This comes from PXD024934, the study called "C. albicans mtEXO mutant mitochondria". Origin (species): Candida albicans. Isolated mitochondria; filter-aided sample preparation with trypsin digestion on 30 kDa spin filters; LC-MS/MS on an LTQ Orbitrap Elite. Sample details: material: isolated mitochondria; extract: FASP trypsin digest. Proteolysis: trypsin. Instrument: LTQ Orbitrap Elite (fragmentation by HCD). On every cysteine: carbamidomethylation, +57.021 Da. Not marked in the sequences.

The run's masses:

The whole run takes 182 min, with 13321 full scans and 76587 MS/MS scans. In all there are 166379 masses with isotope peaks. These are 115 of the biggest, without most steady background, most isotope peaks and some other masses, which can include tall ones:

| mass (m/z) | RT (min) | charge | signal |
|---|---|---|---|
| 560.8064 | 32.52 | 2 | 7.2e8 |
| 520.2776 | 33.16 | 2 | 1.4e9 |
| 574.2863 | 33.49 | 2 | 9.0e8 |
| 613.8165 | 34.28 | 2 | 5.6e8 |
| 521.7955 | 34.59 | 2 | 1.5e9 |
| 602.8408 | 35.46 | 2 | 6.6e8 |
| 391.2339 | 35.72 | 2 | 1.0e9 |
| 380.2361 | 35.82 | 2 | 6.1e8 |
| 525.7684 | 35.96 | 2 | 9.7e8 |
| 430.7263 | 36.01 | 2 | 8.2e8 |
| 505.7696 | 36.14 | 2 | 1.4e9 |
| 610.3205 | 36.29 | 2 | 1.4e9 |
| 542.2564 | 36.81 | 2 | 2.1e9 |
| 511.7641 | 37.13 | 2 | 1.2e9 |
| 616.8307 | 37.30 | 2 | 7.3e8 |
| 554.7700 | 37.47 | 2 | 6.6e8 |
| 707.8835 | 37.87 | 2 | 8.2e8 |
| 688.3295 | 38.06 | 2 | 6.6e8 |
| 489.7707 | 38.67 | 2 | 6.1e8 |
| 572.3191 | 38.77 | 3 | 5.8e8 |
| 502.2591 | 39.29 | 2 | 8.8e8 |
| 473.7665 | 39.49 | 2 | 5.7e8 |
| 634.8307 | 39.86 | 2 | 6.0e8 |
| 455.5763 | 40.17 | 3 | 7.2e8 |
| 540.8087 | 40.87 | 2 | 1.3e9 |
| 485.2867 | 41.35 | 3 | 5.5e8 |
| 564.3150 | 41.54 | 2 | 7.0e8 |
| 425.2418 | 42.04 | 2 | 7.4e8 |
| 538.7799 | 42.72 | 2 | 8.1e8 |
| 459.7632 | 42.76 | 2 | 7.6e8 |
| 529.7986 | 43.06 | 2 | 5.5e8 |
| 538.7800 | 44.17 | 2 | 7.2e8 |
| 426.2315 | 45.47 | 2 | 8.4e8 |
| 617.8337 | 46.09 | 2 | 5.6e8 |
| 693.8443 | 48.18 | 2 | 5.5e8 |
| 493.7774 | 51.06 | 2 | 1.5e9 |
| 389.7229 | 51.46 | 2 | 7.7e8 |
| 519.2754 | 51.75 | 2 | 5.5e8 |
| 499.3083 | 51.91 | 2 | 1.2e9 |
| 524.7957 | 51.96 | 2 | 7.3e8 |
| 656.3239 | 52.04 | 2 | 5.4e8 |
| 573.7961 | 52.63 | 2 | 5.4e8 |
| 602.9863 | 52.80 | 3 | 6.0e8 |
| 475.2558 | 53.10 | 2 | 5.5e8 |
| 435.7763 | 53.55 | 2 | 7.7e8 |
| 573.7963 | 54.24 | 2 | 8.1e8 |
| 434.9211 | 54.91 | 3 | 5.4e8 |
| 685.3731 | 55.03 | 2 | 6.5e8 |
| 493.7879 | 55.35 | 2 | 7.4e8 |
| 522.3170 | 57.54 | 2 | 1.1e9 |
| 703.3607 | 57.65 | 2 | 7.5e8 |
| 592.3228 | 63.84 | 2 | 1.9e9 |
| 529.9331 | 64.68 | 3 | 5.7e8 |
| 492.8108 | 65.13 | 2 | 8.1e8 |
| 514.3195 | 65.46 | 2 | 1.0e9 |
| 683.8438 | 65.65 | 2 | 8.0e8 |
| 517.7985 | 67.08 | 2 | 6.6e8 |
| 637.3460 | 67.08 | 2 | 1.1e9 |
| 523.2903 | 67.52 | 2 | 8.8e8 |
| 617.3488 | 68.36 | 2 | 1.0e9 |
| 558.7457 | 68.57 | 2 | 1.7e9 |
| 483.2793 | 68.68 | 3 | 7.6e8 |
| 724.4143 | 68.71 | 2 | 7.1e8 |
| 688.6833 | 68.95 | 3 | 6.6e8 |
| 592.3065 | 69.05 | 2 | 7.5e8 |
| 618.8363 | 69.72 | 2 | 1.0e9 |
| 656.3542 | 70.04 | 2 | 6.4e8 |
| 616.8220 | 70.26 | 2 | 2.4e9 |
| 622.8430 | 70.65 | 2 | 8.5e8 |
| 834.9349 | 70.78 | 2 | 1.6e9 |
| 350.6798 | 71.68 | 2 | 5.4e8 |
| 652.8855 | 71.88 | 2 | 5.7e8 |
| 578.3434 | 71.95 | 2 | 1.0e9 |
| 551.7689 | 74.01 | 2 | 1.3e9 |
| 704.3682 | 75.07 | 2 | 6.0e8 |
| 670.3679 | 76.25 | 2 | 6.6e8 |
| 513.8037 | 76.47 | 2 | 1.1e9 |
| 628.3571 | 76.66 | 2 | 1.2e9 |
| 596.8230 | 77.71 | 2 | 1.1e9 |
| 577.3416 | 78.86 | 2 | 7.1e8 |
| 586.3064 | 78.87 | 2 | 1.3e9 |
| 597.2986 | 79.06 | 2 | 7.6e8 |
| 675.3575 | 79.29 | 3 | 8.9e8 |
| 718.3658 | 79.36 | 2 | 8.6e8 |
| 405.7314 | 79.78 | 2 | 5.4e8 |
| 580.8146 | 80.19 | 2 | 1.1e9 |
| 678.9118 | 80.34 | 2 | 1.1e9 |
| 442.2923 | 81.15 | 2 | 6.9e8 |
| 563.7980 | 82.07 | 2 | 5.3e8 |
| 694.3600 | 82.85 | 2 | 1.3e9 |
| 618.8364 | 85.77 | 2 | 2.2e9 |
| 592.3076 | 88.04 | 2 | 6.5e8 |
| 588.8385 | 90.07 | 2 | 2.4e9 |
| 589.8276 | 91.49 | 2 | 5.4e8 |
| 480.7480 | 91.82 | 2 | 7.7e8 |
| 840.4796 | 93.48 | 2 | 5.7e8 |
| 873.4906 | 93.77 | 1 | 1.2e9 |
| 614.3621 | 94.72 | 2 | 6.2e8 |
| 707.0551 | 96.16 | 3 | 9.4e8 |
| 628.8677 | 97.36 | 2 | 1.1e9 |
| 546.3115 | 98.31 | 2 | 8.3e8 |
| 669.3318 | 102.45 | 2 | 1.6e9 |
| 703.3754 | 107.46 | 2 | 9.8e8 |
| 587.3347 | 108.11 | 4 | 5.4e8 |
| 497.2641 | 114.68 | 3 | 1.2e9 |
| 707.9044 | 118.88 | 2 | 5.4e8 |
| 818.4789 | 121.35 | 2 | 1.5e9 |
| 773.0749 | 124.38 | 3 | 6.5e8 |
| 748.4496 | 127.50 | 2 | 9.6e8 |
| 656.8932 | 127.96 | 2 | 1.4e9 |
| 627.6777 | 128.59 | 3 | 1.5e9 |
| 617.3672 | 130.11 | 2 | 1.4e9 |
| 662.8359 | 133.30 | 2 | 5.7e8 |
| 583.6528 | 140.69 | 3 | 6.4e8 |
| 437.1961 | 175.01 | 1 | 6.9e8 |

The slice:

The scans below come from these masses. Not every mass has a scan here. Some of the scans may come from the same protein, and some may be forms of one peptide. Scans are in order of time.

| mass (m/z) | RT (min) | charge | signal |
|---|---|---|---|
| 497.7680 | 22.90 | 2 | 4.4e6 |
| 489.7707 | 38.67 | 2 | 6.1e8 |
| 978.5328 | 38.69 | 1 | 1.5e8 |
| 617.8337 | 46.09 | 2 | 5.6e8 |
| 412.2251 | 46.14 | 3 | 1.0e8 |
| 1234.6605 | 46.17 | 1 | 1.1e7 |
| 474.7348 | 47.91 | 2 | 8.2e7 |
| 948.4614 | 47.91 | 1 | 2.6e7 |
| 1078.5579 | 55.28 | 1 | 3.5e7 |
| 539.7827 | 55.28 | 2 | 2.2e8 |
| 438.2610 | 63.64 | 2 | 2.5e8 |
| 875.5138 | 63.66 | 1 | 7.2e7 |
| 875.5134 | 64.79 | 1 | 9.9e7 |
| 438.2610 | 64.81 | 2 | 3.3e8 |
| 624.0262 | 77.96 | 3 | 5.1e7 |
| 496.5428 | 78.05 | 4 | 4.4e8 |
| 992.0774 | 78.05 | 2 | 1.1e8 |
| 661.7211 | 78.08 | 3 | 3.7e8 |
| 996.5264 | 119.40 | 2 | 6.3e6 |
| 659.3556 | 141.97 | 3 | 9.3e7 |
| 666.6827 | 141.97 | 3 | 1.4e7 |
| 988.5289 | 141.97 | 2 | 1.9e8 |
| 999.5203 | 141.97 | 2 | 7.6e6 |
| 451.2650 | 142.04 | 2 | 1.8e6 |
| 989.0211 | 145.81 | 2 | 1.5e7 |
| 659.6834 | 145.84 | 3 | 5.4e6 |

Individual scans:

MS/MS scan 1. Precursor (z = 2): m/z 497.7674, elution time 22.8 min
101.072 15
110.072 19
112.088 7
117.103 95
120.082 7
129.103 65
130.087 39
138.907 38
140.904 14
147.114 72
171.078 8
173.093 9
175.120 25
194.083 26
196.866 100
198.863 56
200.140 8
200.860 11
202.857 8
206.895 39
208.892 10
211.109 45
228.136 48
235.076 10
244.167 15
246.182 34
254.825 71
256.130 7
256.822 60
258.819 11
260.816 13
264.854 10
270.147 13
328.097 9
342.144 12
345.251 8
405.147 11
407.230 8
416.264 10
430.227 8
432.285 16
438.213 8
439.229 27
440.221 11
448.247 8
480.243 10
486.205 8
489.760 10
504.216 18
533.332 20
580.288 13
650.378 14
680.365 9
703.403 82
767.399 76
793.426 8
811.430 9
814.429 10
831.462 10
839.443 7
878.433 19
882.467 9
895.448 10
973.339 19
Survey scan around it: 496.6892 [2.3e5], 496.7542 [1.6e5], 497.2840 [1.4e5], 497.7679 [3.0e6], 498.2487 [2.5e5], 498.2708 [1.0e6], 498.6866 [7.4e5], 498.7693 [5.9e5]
Putative peptide: VQSM[Oxidation]TSVVK
Probability: 0.99
Peak identities: 147.114 y1, 246.182 y2, 345.251 y3, 432.285 y4, 533.332 y5, 680.365 y6, 767.399 y7, 228.136 b2, 129.103 y1-H2O, 130.087 y1-NH3, 703.403 y7-CH4SO, 831.462 y8-CH4SO, 878.433 y8-NH3, 439.229 y8-H2O²⁺, 211.109 b2-NH3, 200.140 a2, 101.072 imm(Q)

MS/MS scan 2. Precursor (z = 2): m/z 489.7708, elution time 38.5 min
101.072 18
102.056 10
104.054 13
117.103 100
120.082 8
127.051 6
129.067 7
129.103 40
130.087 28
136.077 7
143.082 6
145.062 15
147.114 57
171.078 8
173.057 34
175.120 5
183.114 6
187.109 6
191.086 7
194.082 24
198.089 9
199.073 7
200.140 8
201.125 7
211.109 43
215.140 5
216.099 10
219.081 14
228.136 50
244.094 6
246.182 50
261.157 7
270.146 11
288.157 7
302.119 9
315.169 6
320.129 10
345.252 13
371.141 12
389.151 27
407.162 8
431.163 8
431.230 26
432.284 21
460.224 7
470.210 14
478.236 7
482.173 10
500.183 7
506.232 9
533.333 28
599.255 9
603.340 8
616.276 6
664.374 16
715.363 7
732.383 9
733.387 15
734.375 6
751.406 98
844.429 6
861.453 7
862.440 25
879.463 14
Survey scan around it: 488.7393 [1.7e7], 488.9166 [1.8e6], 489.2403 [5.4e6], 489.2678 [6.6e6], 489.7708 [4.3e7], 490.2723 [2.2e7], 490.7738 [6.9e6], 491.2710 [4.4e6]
Compared with scan 1, this peptide measures about 15.99 Da lighter. Recurring here: scan 1's b2, y1, y2, y3, y4 and y5. Shifted by that mass: that scan's y6 to 664.374, y7 to 751.406.
Putative peptide: VQSMTSVVK
Probability: 0.99
Peak identities: 147.114 y1, 246.182 y2, 345.252 y3, 432.284 y4, 533.333 y5, 664.374 y6, 751.406 y7, 879.463 y8, 228.136 b2, 315.169 b3, 129.103 y1-H2O, 130.087 y1-NH3, 734.375 y7-NH3, 861.453 y8-H2O, 862.440 y8-NH3, 431.230 y8-H2O²⁺, 211.109 b2-NH3, 616.276 b6-H2O, 200.140 a2, 187.109 int(SV), 191.086 int(SM-CO), 198.089 int(QS-H2O), 216.099 int(QS), 219.081 int(SM), 270.146 int(TSV-H2O), 288.157 int(TSV), 302.119 int(SMT-H2O), 320.129 int(SMT), 407.162 int(SMTS), 101.072 imm(Q), 104.054 imm(M)

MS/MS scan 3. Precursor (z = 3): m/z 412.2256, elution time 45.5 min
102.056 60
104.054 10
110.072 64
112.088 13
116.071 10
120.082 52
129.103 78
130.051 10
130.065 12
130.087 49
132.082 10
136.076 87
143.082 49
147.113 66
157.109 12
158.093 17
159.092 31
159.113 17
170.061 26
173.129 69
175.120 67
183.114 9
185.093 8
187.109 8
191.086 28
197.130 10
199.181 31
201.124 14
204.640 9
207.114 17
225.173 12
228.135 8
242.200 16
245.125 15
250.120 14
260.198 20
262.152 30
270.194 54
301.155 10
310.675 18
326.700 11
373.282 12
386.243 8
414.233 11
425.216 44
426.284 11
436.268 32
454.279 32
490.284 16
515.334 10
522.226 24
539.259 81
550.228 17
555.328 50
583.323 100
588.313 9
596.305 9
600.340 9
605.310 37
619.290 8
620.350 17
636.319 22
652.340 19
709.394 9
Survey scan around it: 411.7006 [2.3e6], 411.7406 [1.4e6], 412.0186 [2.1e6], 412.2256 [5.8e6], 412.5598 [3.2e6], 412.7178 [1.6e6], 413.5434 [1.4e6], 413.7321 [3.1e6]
Putative peptide: RLPSELNYSR
Probability: 0.99
Peak identities: 175.120 y1, 262.152 y2, 425.216 y3, 539.259 y4, 652.340 y5, 270.194 b2, 454.279 b4, 583.323 b5, 157.109 y1-H2O, 158.093 y1-NH3, 245.125 y2-NH3, 436.268 b4-H2O, 242.200 a2, 426.284 a4, 555.328 a5, 102.056 imm(E), 112.088 imm(R-NH3), 136.076 imm(Y)

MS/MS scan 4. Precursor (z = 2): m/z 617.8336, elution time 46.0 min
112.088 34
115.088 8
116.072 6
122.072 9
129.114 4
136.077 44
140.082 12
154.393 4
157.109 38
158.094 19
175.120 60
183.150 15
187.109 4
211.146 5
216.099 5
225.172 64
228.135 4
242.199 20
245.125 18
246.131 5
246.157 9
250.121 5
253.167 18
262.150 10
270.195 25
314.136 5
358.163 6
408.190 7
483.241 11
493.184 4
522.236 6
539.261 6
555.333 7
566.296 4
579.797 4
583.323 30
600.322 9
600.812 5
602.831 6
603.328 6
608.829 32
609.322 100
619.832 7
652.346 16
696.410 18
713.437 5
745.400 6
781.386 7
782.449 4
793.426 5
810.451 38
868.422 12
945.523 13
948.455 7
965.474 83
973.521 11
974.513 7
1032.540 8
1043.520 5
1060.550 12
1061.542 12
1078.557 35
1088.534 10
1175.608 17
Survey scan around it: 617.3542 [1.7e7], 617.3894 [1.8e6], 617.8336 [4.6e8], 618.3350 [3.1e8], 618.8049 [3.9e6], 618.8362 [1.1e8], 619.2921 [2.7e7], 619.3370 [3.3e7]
Same neutral mass as scan 3, in a different charge state and at about the same time. Shared peaks include scan 3's b2, b5, y1, y2, y4 and y5.
Putative peptide: RLPSELNYSR
Probability: 0.99
Peak identities: 175.120 y1, 262.150 y2, 539.261 y4, 652.346 y5, 781.386 y6, 868.422 y7, 965.474 y8, 483.241 y8²⁺, 1078.557 y9, 270.195 b2, 583.323 b5, 696.410 b6, 810.451 b7, 973.521 b8, 1060.550 b9, 157.109 y1-H2O, 158.094 y1-NH3, 245.125 y2-NH3, 408.190 y3-NH3, 522.236 y4-NH3, 948.455 y8-NH3, 1061.542 y9-NH3, 253.167 b2-NH3, 566.296 b5-NH3, 793.426 b7-NH3, 1043.520 b9-NH3, 129.114 a1, 242.199 a2, 945.523 a8, 608.829 parent-H2O²⁺, 609.322 parent-NH3²⁺, 183.150 int(LP-CO), 211.146 int(LP), 228.135 int(LN), 314.136 int(PSE), 112.088 imm(R-NH3), 136.077 imm(Y)

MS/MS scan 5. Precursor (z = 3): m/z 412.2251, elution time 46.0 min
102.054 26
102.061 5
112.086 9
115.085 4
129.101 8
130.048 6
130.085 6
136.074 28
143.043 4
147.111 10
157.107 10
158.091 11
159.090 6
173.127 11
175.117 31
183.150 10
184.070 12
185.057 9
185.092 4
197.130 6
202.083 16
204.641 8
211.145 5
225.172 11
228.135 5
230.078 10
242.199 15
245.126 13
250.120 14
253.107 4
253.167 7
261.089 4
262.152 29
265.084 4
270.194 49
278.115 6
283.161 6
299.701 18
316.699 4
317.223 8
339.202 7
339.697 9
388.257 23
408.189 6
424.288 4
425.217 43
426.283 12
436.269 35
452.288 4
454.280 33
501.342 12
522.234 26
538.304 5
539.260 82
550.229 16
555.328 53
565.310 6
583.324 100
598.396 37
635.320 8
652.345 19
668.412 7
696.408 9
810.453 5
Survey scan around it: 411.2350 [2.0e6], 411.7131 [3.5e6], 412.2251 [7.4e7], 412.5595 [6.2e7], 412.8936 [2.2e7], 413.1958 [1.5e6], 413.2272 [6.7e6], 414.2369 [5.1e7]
The same neutral mass as scan 4, in a different charge state and at about the same time. Shared peaks include that scan's b2, b5, b6, b7, y1, y2, y4 and y5.
Putative peptide: RLPSELNYSR
Probability: 0.99
Peak identities: 175.117 y1, 262.152 y2, 425.217 y3, 539.260 y4, 652.345 y5, 270.194 b2, 454.280 b4, 583.324 b5, 696.408 b6, 810.453 b7, 158.091 y1-NH3, 245.126 y2-NH3, 408.189 y3-NH3, 522.234 y4-NH3, 635.320 y5-NH3, 253.167 b2-NH3, 436.269 b4-H2O, 565.310 b5-H2O, 283.161 b5-H2O²⁺, 242.199 a2, 426.283 a4, 555.328 a5, 668.412 a6, 183.150 int(LP-CO), 185.092 int(PS), 211.145 int(LP), 228.135 int(LN), 250.120 int(NY-CO), 278.115 int(NY), 136.074 imm(Y)

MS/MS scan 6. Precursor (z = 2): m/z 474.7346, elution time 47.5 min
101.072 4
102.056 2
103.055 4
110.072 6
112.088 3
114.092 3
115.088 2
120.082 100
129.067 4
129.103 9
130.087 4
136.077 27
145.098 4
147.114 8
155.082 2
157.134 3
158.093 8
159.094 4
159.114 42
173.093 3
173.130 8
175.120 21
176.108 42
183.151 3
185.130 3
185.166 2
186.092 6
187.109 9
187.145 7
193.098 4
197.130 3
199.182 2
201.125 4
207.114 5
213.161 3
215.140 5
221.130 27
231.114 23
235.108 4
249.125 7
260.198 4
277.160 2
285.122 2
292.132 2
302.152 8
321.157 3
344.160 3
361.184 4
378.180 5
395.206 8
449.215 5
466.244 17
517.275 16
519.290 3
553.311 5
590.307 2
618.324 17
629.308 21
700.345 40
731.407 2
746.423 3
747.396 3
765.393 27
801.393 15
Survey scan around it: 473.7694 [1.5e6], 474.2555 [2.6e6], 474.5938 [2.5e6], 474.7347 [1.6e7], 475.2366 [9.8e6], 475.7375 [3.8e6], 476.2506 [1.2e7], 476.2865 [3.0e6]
Putative peptide: FTAYAGYR
Probability: 0.99
Peak identities: 175.120 y1, 395.206 y3, 466.244 y4, 629.308 y5, 700.345 y6, 801.393 y7, 249.125 b2, 158.093 y1-NH3, 321.157 y2-NH3, 378.180 y3-NH3, 449.215 y4-NH3, 231.114 b2-H2O, 302.152 b3-H2O, 221.130 a2, 101.072 int(AG-CO), 129.067 int(AG), 145.098 int(TA-CO), 155.082 int(TA-H2O), 173.093 int(TA), 207.114 int(AY-CO), 235.108 int(AY), 292.132 int(YAG), 112.088 imm(R-NH3), 120.082 imm(F), 136.077 imm(Y)

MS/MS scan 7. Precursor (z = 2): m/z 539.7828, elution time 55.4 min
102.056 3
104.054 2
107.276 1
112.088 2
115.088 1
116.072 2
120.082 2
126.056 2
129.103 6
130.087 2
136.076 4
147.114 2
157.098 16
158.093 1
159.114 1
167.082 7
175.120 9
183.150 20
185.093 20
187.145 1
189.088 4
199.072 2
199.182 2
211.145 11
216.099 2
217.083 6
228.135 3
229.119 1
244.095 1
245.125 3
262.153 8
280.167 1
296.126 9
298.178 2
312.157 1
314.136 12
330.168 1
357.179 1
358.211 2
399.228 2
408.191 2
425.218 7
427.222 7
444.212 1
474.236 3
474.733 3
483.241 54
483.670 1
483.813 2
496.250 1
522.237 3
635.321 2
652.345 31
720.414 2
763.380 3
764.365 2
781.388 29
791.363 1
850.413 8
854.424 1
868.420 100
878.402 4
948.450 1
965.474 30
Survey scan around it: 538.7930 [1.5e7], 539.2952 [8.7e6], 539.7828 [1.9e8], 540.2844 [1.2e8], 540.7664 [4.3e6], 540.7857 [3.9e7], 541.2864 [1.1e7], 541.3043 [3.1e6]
Against scan 4, this peptide measures about 156.10 Da lighter. Recurring here: scan 4's y1, y2, y5, y6, y7, y8 and y8²⁺. Shifted by that mass: that scan's b5 to 427.222 (b4 here).
Putative peptide: LPSELNYSR
Probability: 0.99
Peak identities: 175.120 y1, 262.153 y2, 425.218 y3, 652.345 y5, 781.388 y6, 868.420 y7, 965.474 y8, 483.241 y8²⁺, 211.145 b2, 298.178 b3, 427.222 b4, 158.093 y1-NH3, 245.125 y2-NH3, 408.191 y3-NH3, 522.237 y4-NH3, 635.321 y5-NH3, 763.380 y6-H2O, 764.365 y6-NH3, 850.413 y7-H2O, 948.450 y8-NH3, 474.236 y8-H2O²⁺, 474.733 y8-NH3²⁺, 280.167 b3-H2O, 183.150 a2, 399.228 a4, 157.098 int(PS-CO), 167.082 int(PS-H2O), 185.093 int(PS), 189.088 int(SE-CO), 199.072 int(SE-H2O), 217.083 int(SE), 228.135 int(LN), 296.126 int(PSE-H2O), 312.157 int(SEL-H2O), 314.136 int(PSE), 330.168 int(SEL), 357.179 int(ELN), 444.212 int(SELN), 102.056 imm(E), 112.088 imm(R-NH3), 136.076 imm(Y)

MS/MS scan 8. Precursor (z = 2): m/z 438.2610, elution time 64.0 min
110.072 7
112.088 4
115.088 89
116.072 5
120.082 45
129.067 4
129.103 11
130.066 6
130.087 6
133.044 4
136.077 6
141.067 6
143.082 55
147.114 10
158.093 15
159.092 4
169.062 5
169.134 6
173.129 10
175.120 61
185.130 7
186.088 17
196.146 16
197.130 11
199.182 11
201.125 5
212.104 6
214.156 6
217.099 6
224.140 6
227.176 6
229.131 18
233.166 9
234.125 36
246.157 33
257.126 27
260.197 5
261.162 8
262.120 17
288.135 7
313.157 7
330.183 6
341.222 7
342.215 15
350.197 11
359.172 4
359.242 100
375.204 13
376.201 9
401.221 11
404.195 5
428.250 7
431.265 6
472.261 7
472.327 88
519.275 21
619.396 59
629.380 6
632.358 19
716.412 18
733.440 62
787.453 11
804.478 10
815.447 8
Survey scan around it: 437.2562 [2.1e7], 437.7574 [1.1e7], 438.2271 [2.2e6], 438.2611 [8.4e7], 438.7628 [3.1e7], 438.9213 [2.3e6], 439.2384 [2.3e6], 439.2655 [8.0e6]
Putative peptide: AANFILAR
Probability: 0.99
Peak identities: 175.120 y1, 246.157 y2, 359.242 y3, 472.327 y4, 619.396 y5, 733.440 y6, 804.478 y7, 143.082 b2, 257.126 b3, 404.195 b4, 158.093 y1-NH3, 342.215 y3-NH3, 716.412 y6-NH3, 787.453 y7-NH3, 115.088 a2, 229.131 a3, 376.201 a4, 185.130 int(LA), 186.088 int(AN), 199.182 int(IL-CO), 227.176 int(IL), 233.166 int(FI-CO), 234.125 int(NF-CO), 261.162 int(FI), 262.120 int(NF), 375.204 int(NFI), 112.088 imm(R-NH3), 120.082 imm(F)

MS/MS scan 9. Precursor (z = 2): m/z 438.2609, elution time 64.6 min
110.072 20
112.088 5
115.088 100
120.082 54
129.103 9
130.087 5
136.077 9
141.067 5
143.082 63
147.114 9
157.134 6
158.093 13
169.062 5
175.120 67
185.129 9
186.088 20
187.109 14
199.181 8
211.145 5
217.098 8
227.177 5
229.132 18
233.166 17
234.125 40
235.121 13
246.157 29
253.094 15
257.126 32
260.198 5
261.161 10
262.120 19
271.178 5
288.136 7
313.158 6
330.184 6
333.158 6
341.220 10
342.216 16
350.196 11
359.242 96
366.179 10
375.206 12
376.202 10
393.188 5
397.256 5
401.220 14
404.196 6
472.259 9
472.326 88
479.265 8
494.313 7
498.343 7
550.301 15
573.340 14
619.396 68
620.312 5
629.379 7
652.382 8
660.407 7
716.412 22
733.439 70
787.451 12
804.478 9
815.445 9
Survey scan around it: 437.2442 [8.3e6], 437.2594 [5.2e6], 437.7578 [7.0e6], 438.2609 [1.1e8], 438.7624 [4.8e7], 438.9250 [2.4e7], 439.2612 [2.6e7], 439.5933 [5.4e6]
The same precursor as scan 8. Recurring here: scan 8's b4, y1, y2, y3, y4, y5, y6 and y7.
Putative peptide: AANFILAR
Probability: 0.99
Peak identities: 175.120 y1, 246.157 y2, 359.242 y3, 472.326 y4, 619.396 y5, 733.439 y6, 804.478 y7, 143.082 b2, 257.126 b3, 404.196 b4, 158.093 y1-NH3, 342.216 y3-NH3, 716.412 y6-NH3, 787.451 y7-NH3, 115.088 a2, 229.132 a3, 376.202 a4, 157.134 int(LA-CO), 185.129 int(LA), 186.088 int(AN), 199.181 int(IL-CO), 227.177 int(IL), 233.166 int(FI-CO), 234.125 int(NF-CO), 261.161 int(FI), 262.120 int(NF), 333.158 int(ANF), 375.206 int(NFI), 112.088 imm(R-NH3), 120.082 imm(F)

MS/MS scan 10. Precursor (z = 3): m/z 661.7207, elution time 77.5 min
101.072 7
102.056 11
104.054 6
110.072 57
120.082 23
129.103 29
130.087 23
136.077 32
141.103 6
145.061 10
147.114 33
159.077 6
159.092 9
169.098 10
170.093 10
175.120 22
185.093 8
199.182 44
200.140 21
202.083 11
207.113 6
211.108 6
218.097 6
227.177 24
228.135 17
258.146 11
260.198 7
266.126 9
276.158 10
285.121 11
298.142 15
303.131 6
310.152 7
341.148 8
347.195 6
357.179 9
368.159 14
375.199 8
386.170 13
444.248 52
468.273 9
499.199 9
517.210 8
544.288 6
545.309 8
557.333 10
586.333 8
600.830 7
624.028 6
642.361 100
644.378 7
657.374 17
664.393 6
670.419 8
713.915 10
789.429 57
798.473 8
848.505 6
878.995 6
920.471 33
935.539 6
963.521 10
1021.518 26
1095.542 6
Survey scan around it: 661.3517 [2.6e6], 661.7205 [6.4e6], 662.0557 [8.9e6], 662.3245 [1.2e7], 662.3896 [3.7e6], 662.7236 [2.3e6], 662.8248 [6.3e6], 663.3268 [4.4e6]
Putative peptide: ILTAHQLALSHQLLPAEK
Probability: 0.99
Peak identities: 147.114 y1, 276.158 y2, 347.195 y3, 444.248 y4, 557.333 y5, 670.419 y6, 798.473 y7, 935.539 y8, 468.273 y8²⁺, 878.995 y16²⁺, 586.333 y16³⁺, 624.028 y17³⁺, 227.177 b2, 848.505 b8, 657.374 b12²⁺, 713.915 b13²⁺, 129.103 y1-H2O, 130.087 y1-NH3, 258.146 y2-H2O, 199.182 a2, 298.142 int(PAE), 310.152 int(TAH), 101.072 imm(Q), 102.056 imm(E), 110.072 imm(H)

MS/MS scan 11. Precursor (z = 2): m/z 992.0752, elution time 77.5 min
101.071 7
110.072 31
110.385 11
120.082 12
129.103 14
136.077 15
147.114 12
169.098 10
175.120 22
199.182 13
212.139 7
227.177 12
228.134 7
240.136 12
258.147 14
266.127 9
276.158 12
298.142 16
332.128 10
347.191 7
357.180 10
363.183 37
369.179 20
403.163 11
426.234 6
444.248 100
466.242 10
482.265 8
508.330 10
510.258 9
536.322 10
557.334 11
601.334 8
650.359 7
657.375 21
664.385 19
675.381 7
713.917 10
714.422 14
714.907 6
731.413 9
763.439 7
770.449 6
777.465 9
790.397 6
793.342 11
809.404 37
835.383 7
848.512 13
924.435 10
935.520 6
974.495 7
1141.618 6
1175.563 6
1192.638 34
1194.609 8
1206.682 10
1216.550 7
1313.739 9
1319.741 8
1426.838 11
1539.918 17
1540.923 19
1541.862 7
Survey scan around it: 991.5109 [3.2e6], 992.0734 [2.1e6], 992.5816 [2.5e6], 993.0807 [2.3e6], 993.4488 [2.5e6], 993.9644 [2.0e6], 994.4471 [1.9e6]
The same neutral mass as scan 10, at another charge and at about the same time. Recurring here: that scan's b8, b12²⁺, b13²⁺, y1, y2, y3, y4 and y5.
Putative peptide: ILTAHQLALSHQLLPAEK
Probability: 0.99
Peak identities: 147.114 y1, 276.158 y2, 347.191 y3, 444.248 y4, 557.334 y5, 1206.682 y11, 227.177 b2, 536.322 b5, 664.385 b6, 777.465 b7, 848.512 b8, 1313.739 b12, 657.375 b12²⁺, 1426.838 b13, 713.917 b13²⁺, 1539.918 b14, 770.449 b14²⁺, 129.103 y1-H2O, 258.147 y2-H2O, 426.234 y4-H2O, 199.182 a2, 508.330 a5, 169.098 int(PA), 266.127 int(HQ), 298.142 int(PAE), 466.242 int(LSHQ), 101.071 imm(Q), 110.072 imm(H), 714.422 b13²⁺ isotope, 1540.923 b14 isotope

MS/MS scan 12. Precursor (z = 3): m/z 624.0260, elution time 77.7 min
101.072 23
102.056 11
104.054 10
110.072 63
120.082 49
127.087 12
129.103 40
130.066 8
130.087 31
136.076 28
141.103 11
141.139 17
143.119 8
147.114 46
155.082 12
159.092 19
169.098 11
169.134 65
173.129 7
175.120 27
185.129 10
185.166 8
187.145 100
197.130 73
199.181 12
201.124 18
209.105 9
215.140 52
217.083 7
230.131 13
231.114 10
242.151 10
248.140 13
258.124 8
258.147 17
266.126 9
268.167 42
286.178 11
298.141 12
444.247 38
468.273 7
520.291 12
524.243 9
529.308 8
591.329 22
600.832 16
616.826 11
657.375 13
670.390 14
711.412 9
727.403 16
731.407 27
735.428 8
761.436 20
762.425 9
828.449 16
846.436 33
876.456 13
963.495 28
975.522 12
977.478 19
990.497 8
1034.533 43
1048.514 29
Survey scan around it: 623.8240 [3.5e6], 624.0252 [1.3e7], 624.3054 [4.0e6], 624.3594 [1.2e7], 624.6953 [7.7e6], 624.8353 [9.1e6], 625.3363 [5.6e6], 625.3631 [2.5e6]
Compared with scan 11, the neutral mass is about 113.08 Da lighter. Recurring here: scan 11's y1 and y4. Moved by the same mass, divided by the ion's charge: scan 11's b8 to 735.428 (b7 here), b12²⁺ to 600.832 (b11²⁺ here), b13²⁺ to 657.375 (b12²⁺ here).
Putative peptide: LTAHQLALSHQLLPAEK
Probability: 0.98
Peak identities: 147.114 y1, 444.247 y4, 215.140 b2, 286.178 b3, 735.428 b7, 468.273 b9²⁺, 600.832 b11²⁺, 657.375 b12²⁺, 129.103 y1-H2O, 130.087 y1-NH3, 258.147 y2-H2O, 130.066 y2-NH3²⁺, 197.130 b2-H2O, 268.167 b3-H2O, 187.145 a2, 141.103 int(PA-CO), 169.098 int(PA), 173.129 int(LS-CO), 185.129 int(LA), 201.124 int(LS), 209.105 int(AH), 242.151 int(QL), 266.126 int(HQ), 298.141 int(PAE), 101.072 imm(Q), 102.056 imm(E), 110.072 imm(H)

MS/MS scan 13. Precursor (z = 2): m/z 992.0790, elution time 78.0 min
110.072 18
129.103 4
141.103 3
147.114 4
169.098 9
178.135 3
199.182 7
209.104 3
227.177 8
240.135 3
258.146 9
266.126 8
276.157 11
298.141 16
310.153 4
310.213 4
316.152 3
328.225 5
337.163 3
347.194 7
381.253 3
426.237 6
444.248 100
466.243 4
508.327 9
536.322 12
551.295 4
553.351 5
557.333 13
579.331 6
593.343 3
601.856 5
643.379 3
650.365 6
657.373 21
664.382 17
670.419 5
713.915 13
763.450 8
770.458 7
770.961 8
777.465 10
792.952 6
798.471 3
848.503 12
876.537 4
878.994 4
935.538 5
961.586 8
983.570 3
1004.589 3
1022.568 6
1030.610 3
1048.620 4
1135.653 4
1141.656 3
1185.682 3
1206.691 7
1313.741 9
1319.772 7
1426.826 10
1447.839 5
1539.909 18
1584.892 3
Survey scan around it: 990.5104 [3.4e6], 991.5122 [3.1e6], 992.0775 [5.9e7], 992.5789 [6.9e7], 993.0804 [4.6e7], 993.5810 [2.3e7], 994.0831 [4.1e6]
Same neutral mass as scan 10, at another charge. Recurring here: scan 10's y2, y3, y4, y5, y6, y7, y8 and y16²⁺.
Putative peptide: ILTAHQLALSHQLLPAEK
Probability: 0.99
Peak identities: 147.114 y1, 276.157 y2, 347.194 y3, 444.248 y4, 557.333 y5, 670.419 y6, 798.471 y7, 935.538 y8, 1022.568 y9, 1135.653 y10, 1206.691 y11, 1319.772 y12, 1447.839 y13, 1584.892 y14, 792.952 y14²⁺, 878.994 y16²⁺, 227.177 b2, 328.225 b3, 536.322 b5, 664.382 b6, 777.465 b7, 848.503 b8, 961.586 b9, 1048.620 b10, 1185.682 b11, 593.343 b11²⁺, 1313.741 b12, 657.373 b12²⁺, 1426.826 b13, 713.915 b13²⁺, 1539.909 b14, 770.458 b14²⁺, 129.103 y1-H2O, 258.146 y2-H2O, 426.237 y4-H2O, 310.213 b3-H2O, 381.253 b4-H2O, 1030.610 b10-H2O, 199.182 a2, 508.327 a5, 983.570 parent-NH3²⁺, 141.103 int(PA-CO), 169.098 int(PA), 209.104 int(AH), 266.126 int(HQ), 298.141 int(PAE), 310.153 int(TAH), 337.163 int(AHQ), 466.243 int(LSHQ), 110.072 imm(H), 770.961 b14²⁺ isotope

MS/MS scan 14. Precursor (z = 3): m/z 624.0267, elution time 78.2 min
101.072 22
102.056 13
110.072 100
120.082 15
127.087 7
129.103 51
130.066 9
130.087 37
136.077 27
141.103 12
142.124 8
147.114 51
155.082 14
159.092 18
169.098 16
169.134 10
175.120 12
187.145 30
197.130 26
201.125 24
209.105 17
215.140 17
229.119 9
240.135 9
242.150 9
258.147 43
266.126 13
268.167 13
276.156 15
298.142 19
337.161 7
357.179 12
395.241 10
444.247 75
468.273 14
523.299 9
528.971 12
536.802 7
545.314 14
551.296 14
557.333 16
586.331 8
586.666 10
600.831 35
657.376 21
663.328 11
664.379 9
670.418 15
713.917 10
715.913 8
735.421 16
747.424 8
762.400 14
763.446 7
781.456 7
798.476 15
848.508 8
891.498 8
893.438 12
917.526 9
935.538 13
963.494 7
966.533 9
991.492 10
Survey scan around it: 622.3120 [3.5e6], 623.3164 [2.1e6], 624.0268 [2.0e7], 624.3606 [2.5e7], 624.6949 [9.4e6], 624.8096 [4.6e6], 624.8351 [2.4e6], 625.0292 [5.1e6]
The same precursor as scan 12. The peaks in common include scan 12's b2, b7, b9²⁺, b11²⁺, b12²⁺, y1 and y4.
Putative peptide: LTAHQLALSHQLLPAEK
Probability: 0.99
Peak identities: 147.114 y1, 276.156 y2, 444.247 y4, 557.333 y5, 670.418 y6, 798.476 y7, 528.971 y14³⁺, 586.331 y16³⁺, 215.140 b2, 551.296 b5, 664.379 b6, 735.421 b7, 848.508 b8, 935.538 b9, 468.273 b9²⁺, 536.802 b10²⁺, 600.831 b11²⁺, 657.376 b12²⁺, 713.917 b13²⁺, 129.103 y1-H2O, 130.087 y1-NH3, 258.147 y2-H2O, 781.456 y7-NH3, 715.913 y13-NH3²⁺, 197.130 b2-H2O, 268.167 b3-H2O, 917.526 b9-H2O, 187.145 a2, 523.299 a5, 141.103 int(PA-CO), 169.098 int(PA), 201.125 int(LS), 209.105 int(AH), 242.150 int(QL), 266.126 int(HQ), 298.142 int(PAE), 101.072 imm(Q), 102.056 imm(E), 110.072 imm(H), 586.666 y16³⁺ isotope

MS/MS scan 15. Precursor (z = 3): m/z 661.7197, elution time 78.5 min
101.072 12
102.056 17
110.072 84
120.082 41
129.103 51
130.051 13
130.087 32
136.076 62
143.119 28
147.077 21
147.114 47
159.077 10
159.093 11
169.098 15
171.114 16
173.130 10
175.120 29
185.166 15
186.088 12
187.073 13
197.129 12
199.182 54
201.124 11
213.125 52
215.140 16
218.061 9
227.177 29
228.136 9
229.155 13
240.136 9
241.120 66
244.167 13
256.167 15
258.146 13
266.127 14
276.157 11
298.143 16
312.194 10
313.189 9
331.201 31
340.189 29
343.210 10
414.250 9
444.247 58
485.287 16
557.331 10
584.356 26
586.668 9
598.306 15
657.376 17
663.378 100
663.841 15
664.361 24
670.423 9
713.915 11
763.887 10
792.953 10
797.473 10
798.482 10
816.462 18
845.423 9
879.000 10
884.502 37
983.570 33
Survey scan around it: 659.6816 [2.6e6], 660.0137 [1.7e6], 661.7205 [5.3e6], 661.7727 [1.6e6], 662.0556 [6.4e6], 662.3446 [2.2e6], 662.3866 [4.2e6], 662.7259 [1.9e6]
Same neutral mass as scan 11, in a different charge state. Recurring here: scan 11's b2, b12²⁺, b13²⁺, y1, y2, y4 and y5.
Putative peptide: ILTAHQLALSHQLLPAEK
Probability: 0.90
Peak identities: 147.114 y1, 276.157 y2, 444.247 y4, 557.331 y5, 670.423 y6, 798.482 y7, 792.953 y14²⁺, 879.000 y16²⁺, 227.177 b2, 657.376 b12²⁺, 713.915 b13²⁺, 129.103 y1-H2O, 130.087 y1-NH3, 258.146 y2-H2O, 199.182 a2, 298.143 int(PAE), 313.189 int(QLA), 101.072 imm(Q), 102.056 imm(E), 110.072 imm(H)

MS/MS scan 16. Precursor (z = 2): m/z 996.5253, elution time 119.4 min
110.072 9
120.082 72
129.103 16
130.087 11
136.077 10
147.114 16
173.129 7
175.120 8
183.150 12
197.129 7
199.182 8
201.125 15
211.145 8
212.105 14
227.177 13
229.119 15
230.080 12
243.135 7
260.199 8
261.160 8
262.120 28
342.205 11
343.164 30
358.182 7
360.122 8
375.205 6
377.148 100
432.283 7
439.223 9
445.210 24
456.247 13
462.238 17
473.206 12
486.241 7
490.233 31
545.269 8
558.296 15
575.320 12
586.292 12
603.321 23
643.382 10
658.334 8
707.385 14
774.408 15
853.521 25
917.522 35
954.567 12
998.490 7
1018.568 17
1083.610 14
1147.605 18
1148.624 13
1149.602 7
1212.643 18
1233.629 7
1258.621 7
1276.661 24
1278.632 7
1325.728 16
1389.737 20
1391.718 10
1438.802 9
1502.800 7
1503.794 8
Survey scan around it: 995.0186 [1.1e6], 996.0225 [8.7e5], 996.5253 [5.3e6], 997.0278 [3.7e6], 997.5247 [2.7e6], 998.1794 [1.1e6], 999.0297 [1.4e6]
Putative peptide: FNDLLLEETPIM[Oxidation]QTAIK
Probability: 0.99
Peak identities: 147.114 y1, 260.199 y2, 432.283 y4, 707.385 y6, 917.522 y8, 1018.568 y9, 1147.605 y10, 1276.661 y11, 1389.737 y12, 1502.800 y13, 262.120 b2, 377.148 b3, 490.233 b4, 603.321 b5, 129.103 y1-H2O, 130.087 y1-NH3, 643.382 y6-CH4SO, 853.521 y8-CH4SO, 954.567 y9-CH4SO, 1083.610 y10-CH4SO, 360.122 b3-NH3, 473.206 b4-NH3, 586.292 b5-NH3, 462.238 a4, 575.320 a5, 183.150 int(PI-CO), 199.182 int(LL-CO), 201.125 int(DL-CO), 211.145 int(PI), 227.177 int(LL), 229.119 int(DL), 230.080 int(ND), 243.135 int(LE), 342.205 int(DLL), 343.164 int(NDL), 358.182 int(PIM[Oxidation]), 456.247 int(NDLL), 486.241 int(PIM[Oxidation]Q), 120.082 imm(F), 1503.794 y13 isotope

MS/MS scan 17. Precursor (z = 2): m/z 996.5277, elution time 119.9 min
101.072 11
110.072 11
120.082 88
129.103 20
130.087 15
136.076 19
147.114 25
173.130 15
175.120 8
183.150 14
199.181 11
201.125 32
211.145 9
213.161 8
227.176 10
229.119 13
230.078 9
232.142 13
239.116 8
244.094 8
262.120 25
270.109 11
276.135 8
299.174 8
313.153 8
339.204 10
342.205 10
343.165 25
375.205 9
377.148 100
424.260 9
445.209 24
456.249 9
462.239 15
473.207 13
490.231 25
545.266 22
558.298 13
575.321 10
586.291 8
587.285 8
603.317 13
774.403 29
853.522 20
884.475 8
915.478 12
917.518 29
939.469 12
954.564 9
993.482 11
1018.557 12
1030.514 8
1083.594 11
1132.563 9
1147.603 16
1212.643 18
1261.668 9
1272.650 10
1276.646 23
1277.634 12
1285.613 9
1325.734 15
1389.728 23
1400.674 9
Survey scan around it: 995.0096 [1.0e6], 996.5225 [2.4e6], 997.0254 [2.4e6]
The same precursor as scan 16. The peaks in common include scan 16's b4, b5, y1, y8, y9, y10, y11 and y12.
Putative peptide: FNDLLLEETPIM[Oxidation]QTAIK
Probability: 0.99
Peak identities: 147.114 y1, 917.518 y8, 1018.557 y9, 1147.603 y10, 1276.646 y11, 1389.728 y12, 262.120 b2, 377.148 b3, 490.231 b4, 603.317 b5, 129.103 y1-H2O, 130.087 y1-NH3, 853.522 y8-CH4SO, 954.564 y9-CH4SO, 1325.734 y12-CH4SO, 473.207 b4-NH3, 586.291 b5-NH3, 462.239 a4, 575.321 a5, 342.205 int(DLL), 343.165 int(NDL), 456.249 int(NDLL), 587.285 int(PIM[Oxidation]QT), 101.072 imm(Q), 120.082 imm(F)

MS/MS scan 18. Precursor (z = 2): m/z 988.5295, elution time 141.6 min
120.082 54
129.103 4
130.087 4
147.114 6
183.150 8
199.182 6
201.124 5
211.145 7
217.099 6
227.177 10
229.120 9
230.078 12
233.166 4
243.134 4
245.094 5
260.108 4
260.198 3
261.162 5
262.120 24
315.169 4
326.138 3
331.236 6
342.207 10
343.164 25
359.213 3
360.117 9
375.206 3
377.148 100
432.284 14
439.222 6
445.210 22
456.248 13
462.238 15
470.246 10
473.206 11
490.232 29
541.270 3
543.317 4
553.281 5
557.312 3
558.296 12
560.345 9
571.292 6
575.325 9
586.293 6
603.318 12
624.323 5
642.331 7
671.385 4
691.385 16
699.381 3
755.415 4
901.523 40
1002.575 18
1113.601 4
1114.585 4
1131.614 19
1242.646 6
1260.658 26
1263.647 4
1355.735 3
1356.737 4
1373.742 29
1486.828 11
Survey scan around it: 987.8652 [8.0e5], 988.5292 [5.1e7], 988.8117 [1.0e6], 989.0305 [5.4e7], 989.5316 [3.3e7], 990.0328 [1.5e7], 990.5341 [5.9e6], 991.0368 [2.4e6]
Against scan 16, this peptide measures about 15.99 Da lighter. The peaks in common include that scan's b2, b3, b4, b5, y1, y2 and y4. Moved by the same mass: scan 16's y6 to 691.385, y8 to 901.523, y9 to 1002.575, y10 to 1131.614, y11 to 1260.658.
Putative peptide: FNDLLLEETPIMQTAIK
Probability: 0.99
Peak identities: 147.114 y1, 260.198 y2, 331.236 y3, 432.284 y4, 560.345 y5, 691.385 y6, 901.523 y8, 1002.575 y9, 1131.614 y10, 1260.658 y11, 1373.742 y12, 1486.828 y13, 262.120 b2, 377.148 b3, 490.232 b4, 603.318 b5, 129.103 y1-H2O, 130.087 y1-NH3, 543.317 y5-NH3, 1113.601 y10-H2O, 1114.585 y10-NH3, 1242.646 y11-H2O, 1355.735 y12-H2O, 245.094 b2-NH3, 360.117 b3-NH3, 473.206 b4-NH3, 586.293 b5-NH3, 699.381 b6-NH3, 462.238 a4, 575.325 a5, 183.150 int(PI-CO), 199.182 int(LL-CO), 201.124 int(DL-CO), 211.145 int(PI), 227.177 int(LL), 229.120 int(DL), 230.078 int(ND), 243.134 int(LE), 260.108 int(MQ), 343.164 int(NDL), 456.248 int(NDLL), 470.246 int(PIMQ), 571.292 int(PIMQT), 642.331 int(PIMQTA), 120.082 imm(F), 1356.737 y12-H2O isotope

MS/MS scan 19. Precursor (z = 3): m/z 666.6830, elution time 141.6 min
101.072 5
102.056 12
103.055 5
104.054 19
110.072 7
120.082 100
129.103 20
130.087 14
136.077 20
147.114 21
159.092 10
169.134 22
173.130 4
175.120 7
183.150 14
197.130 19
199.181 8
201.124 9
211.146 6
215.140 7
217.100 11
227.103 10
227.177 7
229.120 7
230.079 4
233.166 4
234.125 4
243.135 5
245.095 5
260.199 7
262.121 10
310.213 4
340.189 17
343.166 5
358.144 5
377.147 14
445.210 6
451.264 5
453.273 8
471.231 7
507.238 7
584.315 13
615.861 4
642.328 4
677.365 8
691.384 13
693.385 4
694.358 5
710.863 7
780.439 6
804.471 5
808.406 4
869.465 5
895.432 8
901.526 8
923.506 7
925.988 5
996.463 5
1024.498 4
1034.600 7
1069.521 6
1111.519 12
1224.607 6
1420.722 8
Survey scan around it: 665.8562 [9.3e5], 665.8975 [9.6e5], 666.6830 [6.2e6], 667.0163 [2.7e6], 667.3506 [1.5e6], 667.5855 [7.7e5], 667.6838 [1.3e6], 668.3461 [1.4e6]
Against scan 18, the neutral mass is about 21.98 Da heavier. The peaks in common include that scan's b2, b3, y1, y2, y6 and y8.
Putative peptide: FNDLLLEETPIMQTAIK and a sodium ion in place of a proton (+21.982 Da), position not fixed by the fragments
Probability: 0.90
Peak identities: 147.114 y1, 260.199 y2, 691.384 y6, 804.471 y7, 901.526 y8, 451.264 y8²⁺, 925.988 y16²⁺, 262.121 b2, 377.147 b3, 996.463 b8, 129.103 y1-H2O, 130.087 y1-NH3, 245.095 b2-NH3, 234.125 a2, 343.166 int(NDL), 642.328 int(PIMQTA), 101.072 imm(Q), 102.056 imm(E), 104.054 imm(M), 120.082 imm(F)

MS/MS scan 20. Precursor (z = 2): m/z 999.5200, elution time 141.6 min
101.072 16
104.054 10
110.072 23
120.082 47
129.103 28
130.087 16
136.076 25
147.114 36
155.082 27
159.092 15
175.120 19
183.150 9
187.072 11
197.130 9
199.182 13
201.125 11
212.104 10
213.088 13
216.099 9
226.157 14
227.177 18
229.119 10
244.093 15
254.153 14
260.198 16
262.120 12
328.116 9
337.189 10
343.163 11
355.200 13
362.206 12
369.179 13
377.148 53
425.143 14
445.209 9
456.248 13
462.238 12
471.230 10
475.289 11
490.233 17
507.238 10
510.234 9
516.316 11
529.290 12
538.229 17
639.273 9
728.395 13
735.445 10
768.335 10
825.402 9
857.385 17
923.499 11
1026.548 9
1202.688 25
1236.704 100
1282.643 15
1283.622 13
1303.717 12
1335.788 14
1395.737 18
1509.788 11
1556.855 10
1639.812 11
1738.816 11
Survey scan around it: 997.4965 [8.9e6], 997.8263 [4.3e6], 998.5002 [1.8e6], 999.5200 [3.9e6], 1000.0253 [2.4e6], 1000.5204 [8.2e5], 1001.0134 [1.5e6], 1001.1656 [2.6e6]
Putative peptide: FNDLLLEETPIMQTAIK with a sodium ion in place of a proton (+21.982 Da) (unlocalised)
Probability: 0.40
Other candidates: none of these (confidence 0.60)
Peak identities: 147.114 y1, 260.198 y2, 1282.643 y11, 1395.737 y12, 262.120 b2, 377.148 b3, 490.233 b4, 129.103 y1-H2O, 130.087 y1-NH3, 462.238 a4, 343.163 int(NDL), 456.248 int(NDLL), 101.072 imm(Q), 104.054 imm(M), 120.082 imm(F)

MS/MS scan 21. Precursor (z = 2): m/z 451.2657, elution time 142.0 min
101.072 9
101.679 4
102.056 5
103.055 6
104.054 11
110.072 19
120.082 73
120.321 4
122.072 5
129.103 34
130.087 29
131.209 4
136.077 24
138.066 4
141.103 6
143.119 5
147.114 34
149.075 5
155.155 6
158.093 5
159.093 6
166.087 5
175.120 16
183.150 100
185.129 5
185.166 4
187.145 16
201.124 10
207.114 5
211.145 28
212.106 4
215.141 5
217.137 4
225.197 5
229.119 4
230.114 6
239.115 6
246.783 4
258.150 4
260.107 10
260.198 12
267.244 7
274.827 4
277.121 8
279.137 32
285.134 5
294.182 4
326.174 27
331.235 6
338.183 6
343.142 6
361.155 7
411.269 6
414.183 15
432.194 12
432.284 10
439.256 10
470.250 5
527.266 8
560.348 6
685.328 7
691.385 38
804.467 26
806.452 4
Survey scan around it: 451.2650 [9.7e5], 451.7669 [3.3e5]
Compared with scan 18, the neutral mass is about 1074.53 Da lighter. The peaks in common include scan 18's y1, y2, y3, y4, y5 and y6.
Putative peptide: PIMQTAIK
Probability: 0.99
Peak identities: 147.114 y1, 260.198 y2, 331.235 y3, 432.284 y4, 560.348 y5, 691.385 y6, 804.467 y7, 211.145 b2, 470.250 b4, 129.103 y1-H2O, 130.087 y1-NH3, 183.150 a2, 343.142 int(MQT-H2O), 361.155 int(MQT), 432.194 int(MQTA), 101.072 imm(Q), 104.054 imm(M)

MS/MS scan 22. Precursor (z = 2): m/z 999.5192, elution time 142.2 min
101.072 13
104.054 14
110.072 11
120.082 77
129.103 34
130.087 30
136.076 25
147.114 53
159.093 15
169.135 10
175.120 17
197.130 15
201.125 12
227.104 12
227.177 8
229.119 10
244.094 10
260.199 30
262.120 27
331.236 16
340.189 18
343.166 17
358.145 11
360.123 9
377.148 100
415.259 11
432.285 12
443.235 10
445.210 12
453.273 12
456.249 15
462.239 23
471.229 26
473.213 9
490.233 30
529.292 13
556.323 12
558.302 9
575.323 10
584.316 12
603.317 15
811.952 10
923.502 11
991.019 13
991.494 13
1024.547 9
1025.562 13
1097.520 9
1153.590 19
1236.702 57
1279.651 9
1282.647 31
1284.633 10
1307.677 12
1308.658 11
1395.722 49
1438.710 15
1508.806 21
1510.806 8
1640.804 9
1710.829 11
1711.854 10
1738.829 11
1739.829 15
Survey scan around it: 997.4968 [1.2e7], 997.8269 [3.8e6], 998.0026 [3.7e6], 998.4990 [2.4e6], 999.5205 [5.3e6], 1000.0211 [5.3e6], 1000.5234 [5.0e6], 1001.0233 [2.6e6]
Putative peptide: unknown

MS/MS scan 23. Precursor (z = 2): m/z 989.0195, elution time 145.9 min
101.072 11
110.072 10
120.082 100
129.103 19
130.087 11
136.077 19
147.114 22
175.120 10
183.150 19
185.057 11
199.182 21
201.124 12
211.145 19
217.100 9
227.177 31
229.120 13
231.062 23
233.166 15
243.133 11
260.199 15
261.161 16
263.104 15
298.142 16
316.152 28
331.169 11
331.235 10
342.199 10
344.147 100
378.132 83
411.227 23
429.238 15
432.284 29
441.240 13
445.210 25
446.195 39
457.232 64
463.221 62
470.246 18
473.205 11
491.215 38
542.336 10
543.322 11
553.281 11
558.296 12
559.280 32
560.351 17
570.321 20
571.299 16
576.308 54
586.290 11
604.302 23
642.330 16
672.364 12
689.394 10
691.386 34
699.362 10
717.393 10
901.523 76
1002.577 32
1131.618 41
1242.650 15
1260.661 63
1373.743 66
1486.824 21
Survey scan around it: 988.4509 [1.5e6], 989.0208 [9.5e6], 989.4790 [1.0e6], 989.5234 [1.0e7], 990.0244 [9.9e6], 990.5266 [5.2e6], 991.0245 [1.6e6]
Relative to scan 18, the neutral mass is about 0.98 Da heavier. Shared peaks include scan 18's y4, y6, y8, y9, y10, y11, y12 and y13. Shifted by that mass: that scan's b2 to 263.104, b3 to 378.132, b4 to 491.215, b5 to 604.302.
Putative peptide: FN[Deamidated]DLLLEETPIMQTAIK
Probability: 0.98
Peak identities: 147.114 y1, 260.199 y2, 331.235 y3, 432.284 y4, 691.386 y6, 901.523 y8, 1002.577 y9, 1131.618 y10, 1260.661 y11, 1373.743 y12, 1486.824 y13, 263.104 b2, 378.132 b3, 491.215 b4, 604.302 b5, 717.393 b6, 129.103 y1-H2O, 130.087 y1-NH3, 542.336 y5-H2O, 543.322 y5-NH3, 1242.650 y11-H2O, 473.205 b4-H2O, 586.290 b5-H2O, 463.221 a4, 576.308 a5, 689.394 a6, 183.150 int(PI-CO), 199.182 int(LL-CO), 201.124 int(DL-CO), 211.145 int(PI), 227.177 int(LL), 229.120 int(DL), 231.062 int(N[Deamidated]D), 243.133 int(LE), 344.147 int(N[Deamidated]DL), 441.240 int(ETPI), 457.232 int(N[Deamidated]DLL), 470.246 int(PIMQ), 642.330 int(PIMQTA), 101.072 imm(Q), 120.082 imm(F)

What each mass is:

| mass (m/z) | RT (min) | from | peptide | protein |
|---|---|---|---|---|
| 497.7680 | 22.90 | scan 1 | VQSM[Oxidation]TSVVK | QCR7 |
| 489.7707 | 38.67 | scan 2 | VQSMTSVVK | QCR7 |
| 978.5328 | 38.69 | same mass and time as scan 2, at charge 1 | VQSMTSVVK | QCR7 |
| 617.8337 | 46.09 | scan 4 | RLPSELNYSR | QCR7 |
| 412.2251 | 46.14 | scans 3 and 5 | RLPSELNYSR | QCR7 |
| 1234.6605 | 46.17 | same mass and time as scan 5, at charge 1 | RLPSELNYSR | QCR7 |
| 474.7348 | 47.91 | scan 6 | FTAYAGYR | QCR7 |
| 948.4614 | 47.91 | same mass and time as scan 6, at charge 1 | FTAYAGYR | QCR7 |
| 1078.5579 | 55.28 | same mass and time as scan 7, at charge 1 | LPSELNYSR | QCR7 |
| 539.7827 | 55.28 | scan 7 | LPSELNYSR | QCR7 |
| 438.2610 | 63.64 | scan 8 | AANFILAR | QCR7 |
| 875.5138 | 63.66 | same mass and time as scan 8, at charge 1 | AANFILAR | QCR7 |
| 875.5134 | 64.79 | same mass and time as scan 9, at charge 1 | AANFILAR | QCR7 |
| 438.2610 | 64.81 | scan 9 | AANFILAR | QCR7 |
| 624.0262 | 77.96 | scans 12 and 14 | LTAHQLALSHQLLPAEK | QCR7 |
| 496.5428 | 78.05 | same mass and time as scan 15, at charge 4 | ILTAHQLALSHQLLPAEK | QCR7 |
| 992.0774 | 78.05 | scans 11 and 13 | ILTAHQLALSHQLLPAEK | QCR7 |
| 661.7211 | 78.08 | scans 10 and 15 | ILTAHQLALSHQLLPAEK | QCR7 |
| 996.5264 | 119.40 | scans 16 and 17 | FNDLLLEETPIM[Oxidation]QTAIK | QCR7 |
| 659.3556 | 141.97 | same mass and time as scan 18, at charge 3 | FNDLLLEETPIMQTAIK | QCR7 |
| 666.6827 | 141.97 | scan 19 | FNDLLLEETPIMQTAIK with a sodium ion in place of a proton (+21.982 Da) (unlocalised) | QCR7 |
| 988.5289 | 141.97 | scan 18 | FNDLLLEETPIMQTAIK | QCR7 |
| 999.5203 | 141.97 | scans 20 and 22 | FNDLLLEETPIMQTAIK plus a sodium ion in place of a proton (+21.982 Da), site not determined (only a guess) | QCR7, if the peptide is right |
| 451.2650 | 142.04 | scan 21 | PIMQTAIK | QCR7 |
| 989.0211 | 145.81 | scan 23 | FN[Deamidated]DLLLEETPIMQTAIK | QCR7 |
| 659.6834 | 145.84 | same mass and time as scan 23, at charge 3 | FN[Deamidated]DLLLEETPIMQTAIK | QCR7 |

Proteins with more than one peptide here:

- Scans 1, 2, 3, 4, 5, 6, 7, 8, 9, 10, 11, 12, 13, 14, 15, 16, 17, 18, 19, 21 and 23: 9 peptides of Cytochrome b-c1 complex subunit 7, mitochondrial (QCR7, Q5ABS1). These scans cover residues 2-18, 32-39, 45-71 and 75-92 of its 127 residues. Scan 20 may belong here too.